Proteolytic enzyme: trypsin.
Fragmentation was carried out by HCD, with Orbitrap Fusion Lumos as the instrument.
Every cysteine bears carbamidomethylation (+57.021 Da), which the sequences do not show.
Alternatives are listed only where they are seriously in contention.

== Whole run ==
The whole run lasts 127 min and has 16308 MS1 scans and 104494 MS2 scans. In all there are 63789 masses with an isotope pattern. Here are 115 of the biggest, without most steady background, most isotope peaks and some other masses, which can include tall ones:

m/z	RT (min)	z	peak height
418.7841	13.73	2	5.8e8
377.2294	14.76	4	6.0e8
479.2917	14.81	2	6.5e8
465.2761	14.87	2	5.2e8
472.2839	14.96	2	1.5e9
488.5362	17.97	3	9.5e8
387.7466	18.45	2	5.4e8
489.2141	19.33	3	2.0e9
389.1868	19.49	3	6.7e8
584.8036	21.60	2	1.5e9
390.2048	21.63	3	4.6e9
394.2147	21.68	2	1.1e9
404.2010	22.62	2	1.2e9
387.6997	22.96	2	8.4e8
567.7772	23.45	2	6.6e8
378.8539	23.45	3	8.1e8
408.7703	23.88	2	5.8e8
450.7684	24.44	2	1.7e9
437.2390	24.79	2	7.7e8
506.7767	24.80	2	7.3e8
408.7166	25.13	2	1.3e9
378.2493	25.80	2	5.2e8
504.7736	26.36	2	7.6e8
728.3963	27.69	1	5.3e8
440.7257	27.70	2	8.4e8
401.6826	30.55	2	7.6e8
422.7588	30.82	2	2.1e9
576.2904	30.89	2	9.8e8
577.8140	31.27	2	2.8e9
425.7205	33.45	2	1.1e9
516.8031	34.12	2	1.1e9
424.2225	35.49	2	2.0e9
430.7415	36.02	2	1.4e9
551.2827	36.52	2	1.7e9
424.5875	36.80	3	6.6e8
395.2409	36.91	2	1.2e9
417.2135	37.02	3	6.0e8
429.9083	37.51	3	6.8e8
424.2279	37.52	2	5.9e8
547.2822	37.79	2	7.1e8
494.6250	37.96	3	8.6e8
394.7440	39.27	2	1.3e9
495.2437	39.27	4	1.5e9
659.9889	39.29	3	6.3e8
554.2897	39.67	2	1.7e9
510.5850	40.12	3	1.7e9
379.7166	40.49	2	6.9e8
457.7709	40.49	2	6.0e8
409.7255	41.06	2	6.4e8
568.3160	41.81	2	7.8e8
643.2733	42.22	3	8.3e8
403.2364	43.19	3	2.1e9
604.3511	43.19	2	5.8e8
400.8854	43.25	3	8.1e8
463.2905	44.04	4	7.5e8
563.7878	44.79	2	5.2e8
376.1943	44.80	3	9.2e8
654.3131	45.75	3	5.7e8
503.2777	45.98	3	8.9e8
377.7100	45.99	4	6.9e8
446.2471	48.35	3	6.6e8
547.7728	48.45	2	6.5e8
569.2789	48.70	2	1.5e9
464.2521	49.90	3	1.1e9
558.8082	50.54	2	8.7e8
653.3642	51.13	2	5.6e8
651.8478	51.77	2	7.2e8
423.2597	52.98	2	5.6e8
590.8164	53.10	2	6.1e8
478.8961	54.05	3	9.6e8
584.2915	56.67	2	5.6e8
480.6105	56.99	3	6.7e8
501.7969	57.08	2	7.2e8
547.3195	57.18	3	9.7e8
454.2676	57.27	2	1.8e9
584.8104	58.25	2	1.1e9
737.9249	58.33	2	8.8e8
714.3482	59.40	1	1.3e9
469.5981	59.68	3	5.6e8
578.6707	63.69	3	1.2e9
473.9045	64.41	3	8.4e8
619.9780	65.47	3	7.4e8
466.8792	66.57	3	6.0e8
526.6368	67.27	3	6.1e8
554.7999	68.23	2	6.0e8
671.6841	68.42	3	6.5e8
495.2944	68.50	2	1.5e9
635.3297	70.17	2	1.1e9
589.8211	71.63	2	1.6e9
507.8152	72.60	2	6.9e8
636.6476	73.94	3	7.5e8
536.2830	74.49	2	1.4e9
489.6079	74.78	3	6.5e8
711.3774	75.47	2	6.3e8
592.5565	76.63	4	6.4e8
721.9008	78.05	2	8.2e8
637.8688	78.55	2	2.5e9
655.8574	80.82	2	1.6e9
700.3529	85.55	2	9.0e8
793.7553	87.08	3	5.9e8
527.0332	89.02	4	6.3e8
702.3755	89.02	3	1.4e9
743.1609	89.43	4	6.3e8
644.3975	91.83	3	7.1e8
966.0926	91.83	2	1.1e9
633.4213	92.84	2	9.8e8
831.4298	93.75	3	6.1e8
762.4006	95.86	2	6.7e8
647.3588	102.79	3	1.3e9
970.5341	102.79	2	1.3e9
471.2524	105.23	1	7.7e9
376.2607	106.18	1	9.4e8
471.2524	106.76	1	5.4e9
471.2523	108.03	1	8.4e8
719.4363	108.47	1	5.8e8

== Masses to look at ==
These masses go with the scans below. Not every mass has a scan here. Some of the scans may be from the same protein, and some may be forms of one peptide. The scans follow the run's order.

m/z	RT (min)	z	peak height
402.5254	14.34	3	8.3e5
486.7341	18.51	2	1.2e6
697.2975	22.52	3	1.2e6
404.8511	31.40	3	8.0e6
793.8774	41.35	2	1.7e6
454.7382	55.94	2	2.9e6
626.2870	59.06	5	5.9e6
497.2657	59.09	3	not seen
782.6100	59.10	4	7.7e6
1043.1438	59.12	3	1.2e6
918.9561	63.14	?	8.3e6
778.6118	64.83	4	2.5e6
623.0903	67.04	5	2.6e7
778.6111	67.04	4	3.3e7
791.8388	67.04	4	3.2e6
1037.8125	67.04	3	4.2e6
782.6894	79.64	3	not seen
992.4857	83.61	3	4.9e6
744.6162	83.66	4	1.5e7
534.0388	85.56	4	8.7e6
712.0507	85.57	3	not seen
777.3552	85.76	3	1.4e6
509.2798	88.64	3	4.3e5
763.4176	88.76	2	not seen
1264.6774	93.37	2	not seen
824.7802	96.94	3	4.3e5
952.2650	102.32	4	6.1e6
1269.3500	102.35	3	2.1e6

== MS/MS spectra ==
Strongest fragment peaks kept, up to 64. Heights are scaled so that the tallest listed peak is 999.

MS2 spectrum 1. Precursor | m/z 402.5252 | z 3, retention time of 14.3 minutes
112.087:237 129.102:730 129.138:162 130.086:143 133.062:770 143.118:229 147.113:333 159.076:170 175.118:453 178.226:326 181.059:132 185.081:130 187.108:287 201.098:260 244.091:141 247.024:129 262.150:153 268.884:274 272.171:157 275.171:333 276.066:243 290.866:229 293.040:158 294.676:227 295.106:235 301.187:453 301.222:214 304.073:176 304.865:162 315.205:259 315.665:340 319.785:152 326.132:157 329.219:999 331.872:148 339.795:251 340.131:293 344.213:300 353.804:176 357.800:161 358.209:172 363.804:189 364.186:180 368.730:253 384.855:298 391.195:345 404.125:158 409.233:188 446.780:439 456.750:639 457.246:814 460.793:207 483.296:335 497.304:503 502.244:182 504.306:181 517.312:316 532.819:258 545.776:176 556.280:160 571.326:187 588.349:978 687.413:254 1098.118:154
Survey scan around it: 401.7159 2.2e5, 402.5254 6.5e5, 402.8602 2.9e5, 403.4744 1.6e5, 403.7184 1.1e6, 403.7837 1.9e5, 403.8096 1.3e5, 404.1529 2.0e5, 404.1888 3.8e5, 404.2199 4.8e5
Proposed sequence: DCQDVANKGAK
Match probability: 99%
Alternative assignments: none
Matched peaks: 129.102 = y1-H2O+; 130.086 = y1-NH3+; 147.113 = y1+; 275.171 = y3+; 276.066 = b2+; 294.676 = y6++; 344.213 = y7++; 364.186 = y10+++; 404.125 = b3+; 456.750 = y9-H2O++; 457.246 = y9-NH3++; 517.312 = y5+; 545.776 = y10++; 571.326 = y6-NH3+; 588.349 = y6+; 687.413 = y7+

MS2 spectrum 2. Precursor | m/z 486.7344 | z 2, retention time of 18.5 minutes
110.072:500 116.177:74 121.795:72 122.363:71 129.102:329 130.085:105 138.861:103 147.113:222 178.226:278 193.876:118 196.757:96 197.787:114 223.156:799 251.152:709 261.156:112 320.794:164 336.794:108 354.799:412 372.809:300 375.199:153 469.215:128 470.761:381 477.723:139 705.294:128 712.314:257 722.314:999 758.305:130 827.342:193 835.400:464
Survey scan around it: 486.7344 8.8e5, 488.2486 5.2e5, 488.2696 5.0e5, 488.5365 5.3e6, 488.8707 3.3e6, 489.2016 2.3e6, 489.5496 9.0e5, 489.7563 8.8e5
Proposed sequence: HLSMENNK
Match probability: 99%
Alternative assignments: none
Matched peaks: 110.072 = H immonium; 129.102 = y1-H2O+; 130.085 = y1-NH3+; 147.113 = y1+; 223.156 = a2+; 251.152 = b2+; 261.156 = y2+; 375.199 = y3+; 477.723 = precursor-H2O++; 705.294 = y6-NH3+; 712.314 = b6+; 722.314 = y6+; 835.400 = y7+

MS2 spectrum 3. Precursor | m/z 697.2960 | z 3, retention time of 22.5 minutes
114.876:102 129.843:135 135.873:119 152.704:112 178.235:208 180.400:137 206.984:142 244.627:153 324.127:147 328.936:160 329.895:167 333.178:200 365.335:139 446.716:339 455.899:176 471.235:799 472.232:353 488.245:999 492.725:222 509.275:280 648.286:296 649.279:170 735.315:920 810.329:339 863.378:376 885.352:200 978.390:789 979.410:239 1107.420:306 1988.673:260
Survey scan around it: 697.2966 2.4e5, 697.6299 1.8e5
Proposed sequence: QRGEPPSCAEDQSCPSER
Match probability: 90%
Alternative assignments: none
Matched peaks: 244.627 = y4++; 333.178 = b6++; 471.235 = b4+; 488.245 = y4+; 648.286 = y5+; 735.315 = y6+; 810.329 = y14++; 863.378 = y7+; 885.352 = b16-NH3++; 978.390 = y8+; 1107.420 = y9+

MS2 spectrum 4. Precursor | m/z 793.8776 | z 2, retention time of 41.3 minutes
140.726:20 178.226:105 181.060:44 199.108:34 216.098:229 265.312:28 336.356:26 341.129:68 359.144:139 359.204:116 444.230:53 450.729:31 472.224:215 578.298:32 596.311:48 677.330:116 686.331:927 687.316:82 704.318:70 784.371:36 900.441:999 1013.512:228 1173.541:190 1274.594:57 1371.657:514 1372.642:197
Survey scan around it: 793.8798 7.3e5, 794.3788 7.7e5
Proposed sequence: SQPTCLPVCGQPSR
Match probability: 99%
Alternative assignments: none
Matched peaks: 199.108 = internal PT; 216.098 = b2+; 359.204 = y3+; 450.729 = y8++; 472.224 = internal PTCL; 677.330 = y12-H2O++; 686.331 = y12++; 687.316 = b6+; 704.318 = y6+; 784.371 = b7+; 900.441 = y8+; 1013.512 = y9+; 1173.541 = y10+; 1274.594 = y11+; 1371.657 = y12+

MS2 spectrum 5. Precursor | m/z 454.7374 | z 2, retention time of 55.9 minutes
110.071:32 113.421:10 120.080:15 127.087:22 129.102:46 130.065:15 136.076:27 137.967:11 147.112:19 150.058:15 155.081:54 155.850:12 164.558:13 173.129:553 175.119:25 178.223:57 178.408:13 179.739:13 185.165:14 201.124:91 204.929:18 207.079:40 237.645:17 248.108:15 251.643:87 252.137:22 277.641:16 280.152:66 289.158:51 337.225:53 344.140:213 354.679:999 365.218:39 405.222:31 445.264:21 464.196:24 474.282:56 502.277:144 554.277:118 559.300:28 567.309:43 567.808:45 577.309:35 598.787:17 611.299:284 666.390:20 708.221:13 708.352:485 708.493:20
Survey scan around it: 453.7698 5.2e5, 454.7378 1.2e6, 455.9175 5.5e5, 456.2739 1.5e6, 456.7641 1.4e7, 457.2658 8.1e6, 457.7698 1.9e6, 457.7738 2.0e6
Proposed sequence: SLPGPIHGM
Match probability: 99%
Alternative assignments: none
Matched peaks: 110.071 = H immonium; 127.087 = internal PG-CO; 150.058 = y1+; 155.081 = internal PG; 173.129 = a2+; 201.124 = b2+; 207.079 = y2+; 252.137 = internal PGP; 277.641 = y5++; 344.140 = y3+; 354.679 = y7++; 365.218 = internal LPGP; 502.277 = internal PGPIH; 554.277 = y5+; 559.300 = internal PGPIHG; 611.299 = y6+; 708.352 = y7+

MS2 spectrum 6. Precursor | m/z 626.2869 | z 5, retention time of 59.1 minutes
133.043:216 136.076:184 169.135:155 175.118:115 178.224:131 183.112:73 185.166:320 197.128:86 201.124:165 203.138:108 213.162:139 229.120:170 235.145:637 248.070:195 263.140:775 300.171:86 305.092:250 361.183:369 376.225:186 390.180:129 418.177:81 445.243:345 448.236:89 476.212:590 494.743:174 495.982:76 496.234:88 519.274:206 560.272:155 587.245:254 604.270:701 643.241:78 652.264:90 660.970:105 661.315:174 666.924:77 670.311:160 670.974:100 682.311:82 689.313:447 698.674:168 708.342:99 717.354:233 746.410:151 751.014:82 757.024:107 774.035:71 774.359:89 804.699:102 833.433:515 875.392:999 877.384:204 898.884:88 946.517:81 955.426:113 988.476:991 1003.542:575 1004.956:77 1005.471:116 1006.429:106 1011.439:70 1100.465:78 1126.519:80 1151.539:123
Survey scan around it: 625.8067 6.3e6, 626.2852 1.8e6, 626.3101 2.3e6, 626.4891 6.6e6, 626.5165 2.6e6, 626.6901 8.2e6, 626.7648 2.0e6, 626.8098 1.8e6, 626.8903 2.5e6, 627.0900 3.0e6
Proposed sequence: LVM[Oxidation]DVAHIHEECCKGNVLECLQDGER
Match probability: 90%
Alternative assignments: none
Matched peaks: 133.043 = C(cam) immonium; 175.118 = y1+; 185.166 = a2+; 213.162 = b2+; 361.183 = y3+; 448.236 = b8++; 476.212 = y4+; 587.245 = y5-NH3+; 604.270 = y5+; 670.311 = b17+++; 717.354 = y6+; 751.014 = b19+++; 877.384 = y7+; 955.426 = b16++; 1004.956 = b17++; 1006.429 = y8+
Probable second peptide in the scan: SCGLSNLACIR (2+), giving 248.070 = b2+; 305.092 = b3+; 418.177 = b4+; 519.274 = y4+; 833.433 = y7+; 946.517 = y8+; 1003.542 = y9+

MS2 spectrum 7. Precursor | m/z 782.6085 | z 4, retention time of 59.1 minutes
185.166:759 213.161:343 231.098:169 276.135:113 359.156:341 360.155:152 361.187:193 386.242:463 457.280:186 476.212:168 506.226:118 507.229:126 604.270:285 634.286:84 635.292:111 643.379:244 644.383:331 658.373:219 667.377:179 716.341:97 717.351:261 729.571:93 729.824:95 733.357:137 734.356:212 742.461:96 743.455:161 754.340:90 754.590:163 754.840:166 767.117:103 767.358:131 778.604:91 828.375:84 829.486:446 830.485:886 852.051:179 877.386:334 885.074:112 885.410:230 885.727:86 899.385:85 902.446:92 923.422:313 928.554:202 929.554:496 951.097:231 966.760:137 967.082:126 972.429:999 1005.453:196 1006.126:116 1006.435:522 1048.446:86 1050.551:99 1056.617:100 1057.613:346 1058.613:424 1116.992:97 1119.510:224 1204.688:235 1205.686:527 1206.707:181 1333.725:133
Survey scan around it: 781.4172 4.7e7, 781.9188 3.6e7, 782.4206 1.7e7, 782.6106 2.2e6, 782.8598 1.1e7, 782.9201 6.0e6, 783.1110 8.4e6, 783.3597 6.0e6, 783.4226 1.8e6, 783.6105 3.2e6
The same neutral mass as scan 6, at another charge and at about the same time. Recurring here: scan 6's b2+, y3+, y4+, y5+, y6+, y7+ and y8+.
Proposed sequence: LVM[Oxidation]DVAHIHEECCKGNVLECLQDGER
Match probability: 99%
Alternative assignments: none
Matched peaks: 185.166 = a2+; 213.161 = b2+; 361.187 = y3+; 476.212 = y4+; 604.270 = y5+; 717.351 = y6+; 729.571 = y24++++; 729.824 = y24++++ iso1; 754.340 = y25++++; 754.590 = y25++++ iso1; 754.840 = y25++++ iso2; 828.375 = y20+++; 852.051 = y21+++; 877.386 = y7+; 885.074 = y22+++; 885.410 = y22+++ iso1; 923.422 = y23+++; 972.429 = y24+++; 1005.453 = y25+++; 1006.435 = y8+; 1048.446 = y17++; 1116.992 = y18++; 1119.510 = y9+
Probable second peptide in the scan: TEQFQVSVSVAPAAK (2+), giving 231.098 = b2+; 359.156 = b3+; 386.242 = y4+; 457.280 = y5+; 506.226 = b4+; 634.286 = b5+; 643.379 = y7+; 733.357 = b6+; 829.486 = y9+; 928.554 = y10+; 1056.617 = y11+

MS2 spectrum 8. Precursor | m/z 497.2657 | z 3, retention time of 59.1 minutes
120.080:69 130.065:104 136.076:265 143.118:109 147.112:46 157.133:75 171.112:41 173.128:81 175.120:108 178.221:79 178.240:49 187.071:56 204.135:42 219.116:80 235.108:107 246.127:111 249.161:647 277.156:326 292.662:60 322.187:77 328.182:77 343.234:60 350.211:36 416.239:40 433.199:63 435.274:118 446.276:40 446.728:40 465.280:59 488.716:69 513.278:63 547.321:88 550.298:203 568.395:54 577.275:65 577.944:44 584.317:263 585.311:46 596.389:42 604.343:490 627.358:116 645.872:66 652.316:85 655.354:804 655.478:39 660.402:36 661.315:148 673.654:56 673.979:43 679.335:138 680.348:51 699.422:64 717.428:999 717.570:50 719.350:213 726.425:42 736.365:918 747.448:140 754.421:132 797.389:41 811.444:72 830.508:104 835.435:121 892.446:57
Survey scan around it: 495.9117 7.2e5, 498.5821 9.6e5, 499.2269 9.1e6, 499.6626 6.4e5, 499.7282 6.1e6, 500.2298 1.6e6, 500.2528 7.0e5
Proposed sequence: QRVEAAVGEDLFR
Match probability: 99%
Alternative assignments: none
Matched peaks: 120.080 = F immonium; 175.120 = y1+; 292.662 = b5++; 322.187 = y2+; 328.182 = b6++; 435.274 = y3+; 513.278 = b4+; 550.298 = y4+; 584.317 = b5+; 627.358 = a6+; 655.354 = b6+; 679.335 = y5+; 726.425 = a7+; 736.365 = y6+; 754.421 = b7+; 811.444 = b8+; 835.435 = y7+

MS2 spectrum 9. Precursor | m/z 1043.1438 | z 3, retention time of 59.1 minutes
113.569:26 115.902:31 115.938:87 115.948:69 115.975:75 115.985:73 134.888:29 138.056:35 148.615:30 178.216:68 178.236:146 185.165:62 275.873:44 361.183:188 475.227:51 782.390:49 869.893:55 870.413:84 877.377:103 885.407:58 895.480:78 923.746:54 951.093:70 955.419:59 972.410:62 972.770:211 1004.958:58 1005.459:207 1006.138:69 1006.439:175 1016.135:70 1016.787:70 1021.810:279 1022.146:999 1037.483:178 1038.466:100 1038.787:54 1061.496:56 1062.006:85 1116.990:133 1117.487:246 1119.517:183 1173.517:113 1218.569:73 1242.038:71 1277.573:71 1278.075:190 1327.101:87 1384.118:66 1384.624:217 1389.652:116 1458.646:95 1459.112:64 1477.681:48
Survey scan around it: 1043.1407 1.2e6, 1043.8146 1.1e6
Same neutral mass as scan 7, in a different charge state and at about the same time. Recurring here: scan 7's y3+, y7+, y8+, y9+ and y18++.
Proposed sequence: LVM[Oxidation]DVAHIHEECCKGNVLECLQDGER
Match probability: 90%
Alternative assignments: none
Matched peaks: 185.165 = a2+; 361.183 = y3+; 475.227 = b4+; 782.390 = b7+; 869.893 = b14++; 877.377 = y7+; 895.480 = b8+; 955.419 = b16++; 1004.958 = b17++; 1006.439 = y8+; 1021.810 = precursor-CH4SO+++; 1037.483 = precursor-NH3+++; 1061.496 = b18++; 1062.006 = b18++ iso1; 1116.990 = y18++; 1117.487 = b19-NH3++; 1119.517 = y9+; 1173.517 = y19++; 1218.569 = y10+; 1242.038 = y20++; 1277.573 = y21++; 1278.075 = y21++ iso1; 1327.101 = y22++; 1384.118 = b23++; 1384.624 = y23++; 1389.652 = y12+

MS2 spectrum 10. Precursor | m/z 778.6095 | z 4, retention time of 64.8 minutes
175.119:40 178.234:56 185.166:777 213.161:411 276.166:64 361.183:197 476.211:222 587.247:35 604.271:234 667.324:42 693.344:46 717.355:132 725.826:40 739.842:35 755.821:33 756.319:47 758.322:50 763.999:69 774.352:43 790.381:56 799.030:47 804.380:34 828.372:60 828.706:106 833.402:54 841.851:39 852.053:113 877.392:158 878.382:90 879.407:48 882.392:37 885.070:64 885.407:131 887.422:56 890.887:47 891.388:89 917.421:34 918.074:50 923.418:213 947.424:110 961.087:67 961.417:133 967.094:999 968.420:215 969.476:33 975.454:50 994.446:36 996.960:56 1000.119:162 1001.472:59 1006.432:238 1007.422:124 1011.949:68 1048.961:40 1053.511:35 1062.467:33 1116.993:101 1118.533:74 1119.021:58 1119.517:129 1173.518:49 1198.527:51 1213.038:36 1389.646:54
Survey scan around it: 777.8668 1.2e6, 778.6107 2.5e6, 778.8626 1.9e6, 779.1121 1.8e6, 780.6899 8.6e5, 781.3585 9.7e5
Relative to scan 6, this peptide measures about 15.99 Da lighter. Shared peaks include that scan's b2+, y1+, y3+, y4+, y5+, y6+, y7+ and y8+. Moved by the same mass, divided by the ion's charge: that scan's b16++ to 947.424, b17++ to 996.960.
Proposed sequence: LVMDVAHIHEECCKGNVLECLQDGER
Match probability: 99%
Alternative assignments: none
Matched peaks: 175.119 = y1+; 185.166 = a2+; 213.161 = b2+; 361.183 = y3+; 476.211 = y4+; 587.247 = y5-NH3+; 604.271 = y5+; 717.355 = y6+; 774.352 = precursor-NH3++++; 799.030 = b20+++; 828.372 = y20+++; 828.706 = y20+++ iso1; 852.053 = y21+++; 877.392 = y7+; 879.407 = b22+++; 885.070 = y22+++; 885.407 = y22+++ iso1; 923.418 = y23+++; 947.424 = b16++; 967.094 = y24+++; 996.960 = b17++; 1000.119 = y25+++; 1006.432 = y8+; 1053.511 = b18++; 1116.993 = y18++; 1119.517 = y9+; 1173.518 = y19++; 1389.646 = y12+

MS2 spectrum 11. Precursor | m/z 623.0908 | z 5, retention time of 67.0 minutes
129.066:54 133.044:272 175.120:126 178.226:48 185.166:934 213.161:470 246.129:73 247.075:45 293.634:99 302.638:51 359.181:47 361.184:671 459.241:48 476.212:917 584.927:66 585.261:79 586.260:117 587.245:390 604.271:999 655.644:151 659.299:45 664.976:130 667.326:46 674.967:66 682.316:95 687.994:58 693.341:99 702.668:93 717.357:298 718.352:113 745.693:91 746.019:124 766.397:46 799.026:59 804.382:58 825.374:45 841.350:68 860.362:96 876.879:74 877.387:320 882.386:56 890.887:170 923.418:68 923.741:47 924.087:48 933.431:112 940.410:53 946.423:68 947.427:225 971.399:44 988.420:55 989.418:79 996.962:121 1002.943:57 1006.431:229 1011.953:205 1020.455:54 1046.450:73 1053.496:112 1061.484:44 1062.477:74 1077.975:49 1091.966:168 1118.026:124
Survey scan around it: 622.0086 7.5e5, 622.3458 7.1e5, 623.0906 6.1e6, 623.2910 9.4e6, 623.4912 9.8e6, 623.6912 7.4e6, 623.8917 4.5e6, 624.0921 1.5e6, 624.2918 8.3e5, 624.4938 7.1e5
Same neutral mass as scan 10, in a different charge state, but 2 min later. Shared peaks include scan 10's y1+, y3+, y4+, y5+, y6+, y7+, y8+ and y23+++.
Proposed sequence: LVMDVAHIHEECCKGNVLECLQDGER
Match probability: 90%
Alternative assignments: none
Matched peaks: 133.044 = C(cam) immonium; 175.120 = y1+; 185.166 = a2+; 213.161 = b2+; 247.075 = internal MD; 293.634 = y5-H2O++; 302.638 = y5++; 359.181 = y6++; 361.184 = y3+; 476.212 = y4+; 586.260 = y5-H2O+; 587.245 = y5-NH3+; 604.271 = y5+; 664.976 = b17+++; 702.668 = b18+++; 717.357 = y6+; 745.693 = b19+++; 766.397 = b7+; 799.026 = b20+++; 860.362 = y7-NH3+; 877.387 = y7+; 923.418 = y23+++; 947.427 = b16++; 988.420 = y8-H2O+; 996.962 = b17++; 1006.431 = y8+; 1053.496 = b18++; 1118.026 = b19++

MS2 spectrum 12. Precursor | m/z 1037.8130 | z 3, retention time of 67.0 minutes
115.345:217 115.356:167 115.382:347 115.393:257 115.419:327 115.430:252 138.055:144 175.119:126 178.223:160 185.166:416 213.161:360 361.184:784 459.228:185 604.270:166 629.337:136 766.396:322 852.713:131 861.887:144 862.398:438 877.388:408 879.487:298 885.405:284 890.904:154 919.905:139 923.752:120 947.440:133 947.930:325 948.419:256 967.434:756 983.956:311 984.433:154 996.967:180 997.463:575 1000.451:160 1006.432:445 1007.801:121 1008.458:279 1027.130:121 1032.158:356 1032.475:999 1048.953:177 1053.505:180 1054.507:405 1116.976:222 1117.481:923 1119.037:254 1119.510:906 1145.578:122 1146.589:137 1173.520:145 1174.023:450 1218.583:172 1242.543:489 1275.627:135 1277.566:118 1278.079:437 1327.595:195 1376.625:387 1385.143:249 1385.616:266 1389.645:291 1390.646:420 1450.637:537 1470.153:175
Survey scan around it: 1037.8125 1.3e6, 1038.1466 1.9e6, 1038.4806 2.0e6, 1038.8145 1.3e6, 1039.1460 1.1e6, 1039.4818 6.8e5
The same neutral mass as scan 11, in a different charge state and at about the same time. Shared peaks include scan 11's b16++, b17++, b18++, y1+, y3+, y5+, y7+ and y8+.
Proposed sequence: LVMDVAHIHEECCKGNVLECLQDGER
Match probability: 99%
Alternative assignments: none
Matched peaks: 175.119 = y1+; 185.166 = a2+; 213.161 = b2+; 361.184 = y3+; 459.228 = b4+; 604.270 = y5+; 629.337 = b6+; 766.396 = b7+; 861.887 = b14++; 877.388 = y7+; 879.487 = b8+; 947.440 = b16++; 996.967 = b17++; 1006.432 = y8+; 1053.505 = b18++; 1116.976 = y18++; 1119.510 = y9+; 1145.578 = b10+; 1146.589 = b10+ iso1; 1173.520 = y19++; 1218.583 = y10+; 1277.566 = y21++; 1389.645 = y12+; 1390.646 = y12+ iso1

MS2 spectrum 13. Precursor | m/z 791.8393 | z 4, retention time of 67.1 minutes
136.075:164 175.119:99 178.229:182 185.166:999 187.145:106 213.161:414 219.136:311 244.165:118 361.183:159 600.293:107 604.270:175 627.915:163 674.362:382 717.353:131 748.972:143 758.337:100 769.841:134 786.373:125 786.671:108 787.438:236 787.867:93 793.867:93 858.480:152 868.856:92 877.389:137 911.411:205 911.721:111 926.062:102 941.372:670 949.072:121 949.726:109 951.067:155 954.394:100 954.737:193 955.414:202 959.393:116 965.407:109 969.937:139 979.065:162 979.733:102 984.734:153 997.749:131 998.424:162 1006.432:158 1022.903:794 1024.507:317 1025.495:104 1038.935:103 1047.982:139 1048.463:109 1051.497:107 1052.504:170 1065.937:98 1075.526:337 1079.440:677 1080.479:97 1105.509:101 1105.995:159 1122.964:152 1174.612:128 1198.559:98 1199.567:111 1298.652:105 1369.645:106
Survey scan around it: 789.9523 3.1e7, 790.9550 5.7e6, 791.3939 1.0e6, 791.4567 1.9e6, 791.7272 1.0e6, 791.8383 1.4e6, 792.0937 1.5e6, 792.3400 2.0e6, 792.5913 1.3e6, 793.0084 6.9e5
Proposed sequence: LVMDVAHIHEECCKGNVLECLQDGER with an iron(III) ion in place of three protons (+52.911 Da); the site is not settled
Match probability: 40%
Alternative assignments: none
Matched peaks: 175.119 = y1+; 185.166 = a2+; 213.161 = b2+; 361.183 = y3+; 604.270 = y5+; 717.353 = y6+; 877.389 = y7+; 954.394 = b24+++; 984.734 = y24+++; 1006.432 = y8+; 1048.463 = y17++

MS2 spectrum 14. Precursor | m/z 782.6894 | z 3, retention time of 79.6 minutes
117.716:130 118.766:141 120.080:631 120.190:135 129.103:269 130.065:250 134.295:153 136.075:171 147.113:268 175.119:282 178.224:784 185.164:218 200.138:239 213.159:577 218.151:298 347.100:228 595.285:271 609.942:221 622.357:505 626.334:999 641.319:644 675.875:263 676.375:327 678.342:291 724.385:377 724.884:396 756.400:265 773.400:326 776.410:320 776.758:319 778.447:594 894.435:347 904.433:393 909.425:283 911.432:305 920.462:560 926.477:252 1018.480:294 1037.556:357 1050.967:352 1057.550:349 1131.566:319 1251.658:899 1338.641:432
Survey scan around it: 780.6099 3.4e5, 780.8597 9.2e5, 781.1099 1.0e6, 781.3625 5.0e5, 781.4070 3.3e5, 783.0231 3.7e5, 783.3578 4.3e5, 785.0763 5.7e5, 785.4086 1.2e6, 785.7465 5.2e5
Proposed sequence: CDACPVGFTGPM[Oxidation]MQGVGISFAK
Match probability: 80%
Alternative assignments: CDACPVGFTGPMM[Oxidation]QGVGISFAK, 10%
The fragments leave the site open.
Matched peaks (first sequence): 120.080 = F immonium; 129.103 = y1-H2O+; 147.113 = y1+; 200.138 = y2-H2O+; 218.151 = y2+; 347.100 = b3+; 622.357 = y6+; 641.319 = y12++; 778.447 = y8+; 920.462 = y18++; 1037.556 = y10+; 1338.641 = y13+

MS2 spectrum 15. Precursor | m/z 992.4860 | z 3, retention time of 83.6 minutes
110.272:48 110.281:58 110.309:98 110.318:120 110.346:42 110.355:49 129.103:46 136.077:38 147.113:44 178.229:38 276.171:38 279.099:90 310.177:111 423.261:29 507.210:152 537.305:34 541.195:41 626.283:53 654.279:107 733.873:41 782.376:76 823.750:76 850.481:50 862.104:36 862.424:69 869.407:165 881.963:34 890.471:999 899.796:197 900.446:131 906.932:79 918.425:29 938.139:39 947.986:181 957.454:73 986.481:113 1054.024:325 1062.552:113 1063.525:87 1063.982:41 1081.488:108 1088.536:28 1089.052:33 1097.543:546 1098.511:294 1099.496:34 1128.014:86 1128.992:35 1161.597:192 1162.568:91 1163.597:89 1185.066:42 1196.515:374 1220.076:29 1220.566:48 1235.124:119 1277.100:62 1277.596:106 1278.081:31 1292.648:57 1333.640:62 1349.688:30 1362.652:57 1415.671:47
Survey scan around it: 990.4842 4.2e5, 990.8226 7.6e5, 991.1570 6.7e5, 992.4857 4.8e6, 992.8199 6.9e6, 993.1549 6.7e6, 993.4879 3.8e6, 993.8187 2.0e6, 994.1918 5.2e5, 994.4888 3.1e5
Proposed sequence: YDLDFKSPDDPSRYITPDELANLYK
Match probability: 99%
Alternative assignments: none
Matched peaks: 129.103 = y1-H2O+; 136.077 = Y immonium; 147.113 = y1+; 276.171 = internal FK; 279.099 = b2+; 310.177 = y2+; 423.261 = y3+; 507.210 = b4+; 537.305 = y4+; 626.283 = a5+; 654.279 = b5+; 782.376 = b6+; 869.407 = b7+; 881.963 = y15-NH3++; 890.471 = y15++; 906.932 = b15++; 947.986 = y16++; 957.454 = b16++; 986.481 = precursor-H2O+++; 1054.024 = y18++; 1062.552 = y9+; 1081.488 = b9+; 1088.536 = y19-H2O++; 1097.543 = y19++; 1128.014 = b19++; 1161.597 = y20++; 1163.597 = y10+; 1196.515 = b10+; 1220.076 = b21++; 1235.124 = y21++; 1277.100 = b22++; 1277.596 = b22++ iso1; 1292.648 = y22++; 1333.640 = b23++

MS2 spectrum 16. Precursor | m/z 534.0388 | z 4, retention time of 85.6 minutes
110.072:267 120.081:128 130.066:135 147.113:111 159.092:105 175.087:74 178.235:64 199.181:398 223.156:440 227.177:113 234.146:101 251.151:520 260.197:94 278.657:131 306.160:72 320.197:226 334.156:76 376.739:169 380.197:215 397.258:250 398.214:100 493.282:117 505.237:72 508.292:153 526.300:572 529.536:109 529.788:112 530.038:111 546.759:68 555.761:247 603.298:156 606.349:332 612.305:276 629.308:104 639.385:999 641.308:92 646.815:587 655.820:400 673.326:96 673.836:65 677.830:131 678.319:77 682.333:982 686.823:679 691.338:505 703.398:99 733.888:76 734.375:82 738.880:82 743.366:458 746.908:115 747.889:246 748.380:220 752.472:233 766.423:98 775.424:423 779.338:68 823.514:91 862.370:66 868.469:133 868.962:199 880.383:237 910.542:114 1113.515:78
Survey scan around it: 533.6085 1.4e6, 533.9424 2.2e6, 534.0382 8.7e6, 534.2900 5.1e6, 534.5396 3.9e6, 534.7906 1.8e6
Proposed sequence: HIFWGSGSHTLSALLEHLK
Match probability: 99%
Alternative assignments: none
Matched peaks: 110.072 = H immonium; 120.081 = F immonium; 147.113 = y1+; 159.092 = W immonium; 199.181 = internal LL-CO; 223.156 = a2+; 227.177 = internal LL; 251.151 = b2+; 260.197 = y2+; 306.160 = internal FW-CO; 320.197 = y5++; 334.156 = internal FW; 376.739 = y6++; 380.197 = internal LEH; 397.258 = y3+; 493.282 = internal LLEH; 505.237 = b9++; 508.292 = y4-H2O+; 526.300 = y4+; 529.536 = precursor-H2O++++; 529.788 = precursor-NH3++++; 530.038 = precursor-NH3++++ iso1; 546.759 = b10-H2O++; 555.761 = b10++; 603.298 = b11-H2O++; 612.305 = b11++; 639.385 = y5+; 646.815 = b12-H2O++; 655.820 = b12++; 682.333 = b13-H2O++; 691.338 = b13++; 703.398 = y13++; 738.880 = b14-H2O++; 746.908 = y14++; 747.889 = b14++; 752.472 = y6+; 766.423 = y15-H2O++; 775.424 = y15++; 823.514 = y7+; 868.469 = y16++; 910.542 = y8+

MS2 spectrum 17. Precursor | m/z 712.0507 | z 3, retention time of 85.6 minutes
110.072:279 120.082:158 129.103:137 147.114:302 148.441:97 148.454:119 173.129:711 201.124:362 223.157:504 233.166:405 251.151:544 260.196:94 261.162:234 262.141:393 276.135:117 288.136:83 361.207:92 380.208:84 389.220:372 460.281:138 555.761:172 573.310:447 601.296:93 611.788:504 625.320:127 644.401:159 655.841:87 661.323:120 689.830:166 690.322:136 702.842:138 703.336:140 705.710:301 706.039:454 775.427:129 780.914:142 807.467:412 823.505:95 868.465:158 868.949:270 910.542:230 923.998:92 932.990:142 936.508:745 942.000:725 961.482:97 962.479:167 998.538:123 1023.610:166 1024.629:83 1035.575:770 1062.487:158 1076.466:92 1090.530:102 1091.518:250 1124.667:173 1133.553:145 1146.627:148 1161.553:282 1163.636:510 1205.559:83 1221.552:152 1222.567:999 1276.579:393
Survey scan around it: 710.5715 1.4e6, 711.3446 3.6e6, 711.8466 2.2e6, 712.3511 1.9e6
Proposed sequence: HIFWGSGSHTLSALLEHLK isolated at M+1
Match probability: 99%
Alternative assignments: none
Matched peaks: 110.072 = H immonium; 120.082 = F immonium; 129.103 = y1-H2O+; 147.114 = y1+; 223.157 = a2+; 251.151 = b2+; 260.196 = y2+; 380.208 = b3-H2O+; 555.761 = b10++; 705.710 = precursor-H2O+++; 706.039 = precursor-NH3+++; 775.427 = y15++; 823.505 = y7+; 868.465 = y16++; 868.949 = b16++; 910.542 = y8+; 932.990 = y17-H2O++; 942.000 = y17++; 998.538 = y18++; 1023.610 = y9+; 1124.667 = y10+

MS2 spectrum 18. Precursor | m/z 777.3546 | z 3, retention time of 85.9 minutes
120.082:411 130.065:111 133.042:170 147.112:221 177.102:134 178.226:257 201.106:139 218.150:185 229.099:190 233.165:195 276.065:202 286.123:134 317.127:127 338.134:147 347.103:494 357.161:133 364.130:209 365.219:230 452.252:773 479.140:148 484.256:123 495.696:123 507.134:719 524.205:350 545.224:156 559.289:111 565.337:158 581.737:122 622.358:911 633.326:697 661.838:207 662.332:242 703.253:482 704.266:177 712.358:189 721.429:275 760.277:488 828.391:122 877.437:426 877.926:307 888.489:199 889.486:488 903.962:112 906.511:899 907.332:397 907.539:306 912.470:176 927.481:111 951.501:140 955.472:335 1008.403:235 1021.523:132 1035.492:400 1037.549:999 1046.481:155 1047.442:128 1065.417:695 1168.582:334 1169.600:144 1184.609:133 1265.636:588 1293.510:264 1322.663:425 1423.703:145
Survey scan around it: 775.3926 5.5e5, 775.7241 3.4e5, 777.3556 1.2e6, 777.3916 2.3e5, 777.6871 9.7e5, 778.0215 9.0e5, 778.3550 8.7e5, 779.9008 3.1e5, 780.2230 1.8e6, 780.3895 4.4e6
Proposed sequence: CDACPVGFTGPMMQGVGISFAK
Match probability: 99%
Alternative assignments: none
Matched peaks: 120.082 = F immonium; 133.042 = a1+; 147.112 = y1+; 201.106 = internal PM-CO; 218.150 = y2+; 229.099 = internal PM; 276.065 = b2+; 286.123 = internal GPM; 317.127 = internal MQG; 347.103 = b3+; 357.161 = internal CPV; 365.219 = y3+; 452.252 = y4+; 479.140 = a4+; 507.134 = b4+; 545.224 = internal PMMQG; 559.289 = internal PVGFTG; 565.337 = y5+; 622.358 = y6+; 633.326 = y12++; 661.838 = y13++; 703.253 = b6+; 712.358 = y14++; 721.429 = y7+; 760.277 = b7+; 888.489 = y9-H2O+; 889.486 = y9-NH3+; 903.962 = y18-NH3++; 906.511 = y9+; 912.470 = y18++; 1008.403 = b9+; 1037.549 = y10+; 1065.417 = b10+; 1168.582 = y11+; 1265.636 = y12+; 1293.510 = b12+; 1322.663 = y13+; 1423.703 = y14+

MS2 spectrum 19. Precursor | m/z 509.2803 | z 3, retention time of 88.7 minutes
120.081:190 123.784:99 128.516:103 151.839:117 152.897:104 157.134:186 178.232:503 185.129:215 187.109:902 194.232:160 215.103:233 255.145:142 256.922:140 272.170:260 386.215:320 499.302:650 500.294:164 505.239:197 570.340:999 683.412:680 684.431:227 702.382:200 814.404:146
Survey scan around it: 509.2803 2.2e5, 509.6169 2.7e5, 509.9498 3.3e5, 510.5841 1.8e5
Proposed sequence: DVADIESILALNPR
Match probability: 90%
Alternative assignments: none
Matched peaks: 157.134 = internal LA-CO; 185.129 = internal LA; 187.109 = a2+; 215.103 = b2+; 255.145 = y2-NH3+; 272.170 = y2+; 386.215 = y3+; 499.302 = y4+; 570.340 = y5+; 683.412 = y6+

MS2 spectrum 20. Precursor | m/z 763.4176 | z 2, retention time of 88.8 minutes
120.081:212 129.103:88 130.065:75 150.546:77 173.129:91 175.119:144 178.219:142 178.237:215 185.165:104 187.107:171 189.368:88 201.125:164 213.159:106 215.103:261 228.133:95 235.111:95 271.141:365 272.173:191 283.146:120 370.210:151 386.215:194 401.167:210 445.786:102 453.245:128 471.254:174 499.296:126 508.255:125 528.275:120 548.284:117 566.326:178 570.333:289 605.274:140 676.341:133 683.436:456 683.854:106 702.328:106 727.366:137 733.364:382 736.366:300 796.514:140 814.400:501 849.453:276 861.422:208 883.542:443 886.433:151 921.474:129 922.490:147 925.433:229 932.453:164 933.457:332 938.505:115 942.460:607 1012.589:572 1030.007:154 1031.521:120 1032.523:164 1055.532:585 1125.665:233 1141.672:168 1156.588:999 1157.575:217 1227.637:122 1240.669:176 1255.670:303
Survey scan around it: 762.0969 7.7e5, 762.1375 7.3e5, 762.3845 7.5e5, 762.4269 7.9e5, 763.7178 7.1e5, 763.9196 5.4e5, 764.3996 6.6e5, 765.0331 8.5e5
The same neutral mass as scan 19, in a different charge state and at about the same time. Recurring here: scan 19's b2+, y2+, y3+, y4+ and y5+.
Proposed sequence: DVADIESILALNPR
Match probability: 99%
Alternative assignments: none
Matched peaks: 175.119 = y1+; 187.107 = a2+; 215.103 = b2+; 272.173 = y2+; 386.215 = y3+; 401.167 = b4+; 499.296 = y4+; 570.333 = y5+; 796.514 = y7+; 883.542 = y8+; 1012.589 = y9+; 1125.665 = y10+; 1240.669 = y11+

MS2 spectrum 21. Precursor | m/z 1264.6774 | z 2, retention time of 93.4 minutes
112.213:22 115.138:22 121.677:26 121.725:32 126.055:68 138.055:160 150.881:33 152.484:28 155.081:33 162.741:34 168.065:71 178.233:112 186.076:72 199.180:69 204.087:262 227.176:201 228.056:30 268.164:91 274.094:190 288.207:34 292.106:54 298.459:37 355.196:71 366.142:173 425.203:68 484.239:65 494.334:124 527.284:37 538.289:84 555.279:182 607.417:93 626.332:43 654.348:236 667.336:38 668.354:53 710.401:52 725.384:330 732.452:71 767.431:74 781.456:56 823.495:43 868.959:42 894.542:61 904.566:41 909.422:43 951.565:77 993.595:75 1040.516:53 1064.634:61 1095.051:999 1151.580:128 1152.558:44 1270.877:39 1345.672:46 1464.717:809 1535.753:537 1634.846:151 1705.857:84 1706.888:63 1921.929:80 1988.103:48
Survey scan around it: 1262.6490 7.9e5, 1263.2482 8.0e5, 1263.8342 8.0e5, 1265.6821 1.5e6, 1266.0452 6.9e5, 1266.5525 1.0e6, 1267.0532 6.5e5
Proposed sequence: ILIPGISEAVAPVTEEELELYDK
Match probability: 99%
Alternative assignments: none
Matched peaks: 155.081 = internal PG; 199.180 = a2+; 227.176 = b2+; 268.164 = internal IPG; 355.196 = internal PGIS; 425.203 = y3+; 484.239 = internal PGISE; 494.334 = b5+; 538.289 = y4+; 555.279 = internal PGISEA; 607.417 = b6+; 667.336 = y5+; 823.495 = b8+; 894.542 = b9+; 993.595 = b10+; 1064.634 = b11+; 1095.051 = y20++; 1151.580 = y21++; 1464.717 = y12+; 1535.753 = y13+; 1705.857 = y15+; 1921.929 = y17+

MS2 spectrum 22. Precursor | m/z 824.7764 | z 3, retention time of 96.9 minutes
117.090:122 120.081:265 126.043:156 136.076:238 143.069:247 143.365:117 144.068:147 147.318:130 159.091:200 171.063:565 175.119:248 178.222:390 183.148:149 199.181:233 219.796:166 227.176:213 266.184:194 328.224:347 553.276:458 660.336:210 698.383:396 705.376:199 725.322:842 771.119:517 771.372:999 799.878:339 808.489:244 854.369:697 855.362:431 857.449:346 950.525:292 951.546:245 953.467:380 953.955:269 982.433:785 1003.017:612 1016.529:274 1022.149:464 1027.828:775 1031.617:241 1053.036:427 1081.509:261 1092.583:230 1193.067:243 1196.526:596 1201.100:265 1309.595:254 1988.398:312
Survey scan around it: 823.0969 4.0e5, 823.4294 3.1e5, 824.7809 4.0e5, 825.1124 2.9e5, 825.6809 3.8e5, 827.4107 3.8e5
Proposed sequence: LITLPNGVLQILDVQEGDAGSYR isolated at M+1
Match probability: 70%
Alternative assignments: LITLPN[Deamidated]GVLQILDVQEGDAGSYR, 15%; LITLPNGVLQ[Deamidated]ILDVQEGDAGSYR, 10%
A deamidated peptide is hard to tell from a heavier isotope of the unmodified one.
Matched peaks (first sequence): 136.076 = Y immonium; 175.119 = y1+; 199.181 = a2+; 227.176 = b2+; 328.224 = b3+; 553.276 = y5+; 725.322 = y7+; 808.489 = b8+; 854.369 = y8+; 982.433 = y9+; 1031.617 = b10-H2O+; 1081.509 = y10+; 1196.526 = y11+; 1309.595 = y12+

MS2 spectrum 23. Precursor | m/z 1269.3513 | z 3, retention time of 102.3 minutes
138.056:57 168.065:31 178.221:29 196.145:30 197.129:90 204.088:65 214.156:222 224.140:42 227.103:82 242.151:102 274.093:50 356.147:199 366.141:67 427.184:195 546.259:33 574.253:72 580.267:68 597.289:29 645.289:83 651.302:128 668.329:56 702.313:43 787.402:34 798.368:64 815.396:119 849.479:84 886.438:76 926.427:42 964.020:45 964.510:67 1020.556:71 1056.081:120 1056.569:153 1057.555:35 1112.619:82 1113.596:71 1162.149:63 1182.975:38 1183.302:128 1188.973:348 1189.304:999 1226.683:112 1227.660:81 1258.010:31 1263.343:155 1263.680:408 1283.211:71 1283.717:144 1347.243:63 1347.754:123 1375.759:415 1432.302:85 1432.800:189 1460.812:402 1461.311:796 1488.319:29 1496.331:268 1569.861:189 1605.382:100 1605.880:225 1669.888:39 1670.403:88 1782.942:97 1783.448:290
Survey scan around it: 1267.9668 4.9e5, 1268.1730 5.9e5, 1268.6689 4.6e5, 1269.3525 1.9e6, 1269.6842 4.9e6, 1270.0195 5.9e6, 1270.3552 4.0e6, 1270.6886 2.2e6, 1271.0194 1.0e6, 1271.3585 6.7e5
Proposed sequence: QLPEEAFAGLGQLEVLALNDNQLQELRPGGFLGLR
Match probability: 99%
Alternative assignments: none
Matched peaks: 214.156 = a2+; 224.140 = b2-H2O+; 227.103 = internal PE; 242.151 = b2+; 356.147 = internal PEE; 427.184 = internal PEEA; 574.253 = internal PEEAF; 580.267 = b5-NH3+; 597.289 = b5+; 645.289 = internal PEEAFA; 651.302 = b6-NH3+; 668.329 = b6+; 787.402 = a7+; 798.368 = b7-NH3+; 815.396 = b7+; 849.479 = y15++; 886.438 = b8+; 926.427 = b9-NH3+; 964.020 = y17++; 1020.556 = y18++; 1056.081 = y19++; 1112.619 = y20++; 1162.149 = y21++; 1188.973 = y33+++; 1189.304 = y33+++ iso1; 1226.683 = y22++; 1263.343 = precursor-H2O+++; 1263.680 = precursor-NH3+++; 1283.211 = y23++; 1283.717 = y23++ iso1; 1347.243 = y24++; 1347.754 = y24++ iso1; 1375.759 = y25++; 1432.302 = y26++; 1432.800 = y26++ iso1; 1460.812 = y27++; 1461.311 = y27++ iso1; 1496.331 = y28++; 1569.861 = y29++; 1605.382 = y30++; 1605.880 = y30++ iso1; 1669.888 = y31++; 1670.403 = y31++ iso1; 1782.942 = y33++; 1783.448 = y33++ iso1

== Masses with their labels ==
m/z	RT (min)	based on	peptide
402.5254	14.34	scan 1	DCQDVANKGAK
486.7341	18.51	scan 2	HLSMENNK
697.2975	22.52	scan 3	QRGEPPSCAEDQSCPSER
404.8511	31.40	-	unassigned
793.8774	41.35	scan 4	SQPTCLPVCGQPSR
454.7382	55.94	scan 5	SLPGPIHGM
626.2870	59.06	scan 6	LVM[Oxidation]DVAHIHEECCKGNVLECLQDGER
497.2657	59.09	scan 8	QRVEAAVGEDLFR
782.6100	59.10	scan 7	LVM[Oxidation]DVAHIHEECCKGNVLECLQDGER
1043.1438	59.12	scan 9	LVM[Oxidation]DVAHIHEECCKGNVLECLQDGER
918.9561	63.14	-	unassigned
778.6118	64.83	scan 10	LVMDVAHIHEECCKGNVLECLQDGER
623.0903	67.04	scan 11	LVMDVAHIHEECCKGNVLECLQDGER
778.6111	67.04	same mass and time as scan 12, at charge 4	LVMDVAHIHEECCKGNVLECLQDGER
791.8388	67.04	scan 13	LVMDVAHIHEECCKGNVLECLQDGER + an iron(III) ion in place of three protons (+52.911 Da) (site open) (only a guess)
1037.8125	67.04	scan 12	LVMDVAHIHEECCKGNVLECLQDGER
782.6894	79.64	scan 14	CDACPVGFTGPM[Oxidation]MQGVGISFAK (site uncertain)
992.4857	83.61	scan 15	YDLDFKSPDDPSRYITPDELANLYK
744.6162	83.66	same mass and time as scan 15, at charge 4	YDLDFKSPDDPSRYITPDELANLYK
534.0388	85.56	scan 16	HIFWGSGSHTLSALLEHLK
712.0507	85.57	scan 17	HIFWGSGSHTLSALLEHLK isolated at M+1
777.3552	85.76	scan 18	CDACPVGFTGPMMQGVGISFAK
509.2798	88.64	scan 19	DVADIESILALNPR
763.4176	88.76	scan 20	DVADIESILALNPR
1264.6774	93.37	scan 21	ILIPGISEAVAPVTEEELELYDK
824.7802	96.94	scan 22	LITLPNGVLQILDVQEGDAGSYR isolated at M+1 (uncertain)
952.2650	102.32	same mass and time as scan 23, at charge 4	QLPEEAFAGLGQLEVLALNDNQLQELRPGGFLGLR
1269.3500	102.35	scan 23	QLPEEAFAGLGQLEVLALNDNQLQELRPGGFLGLR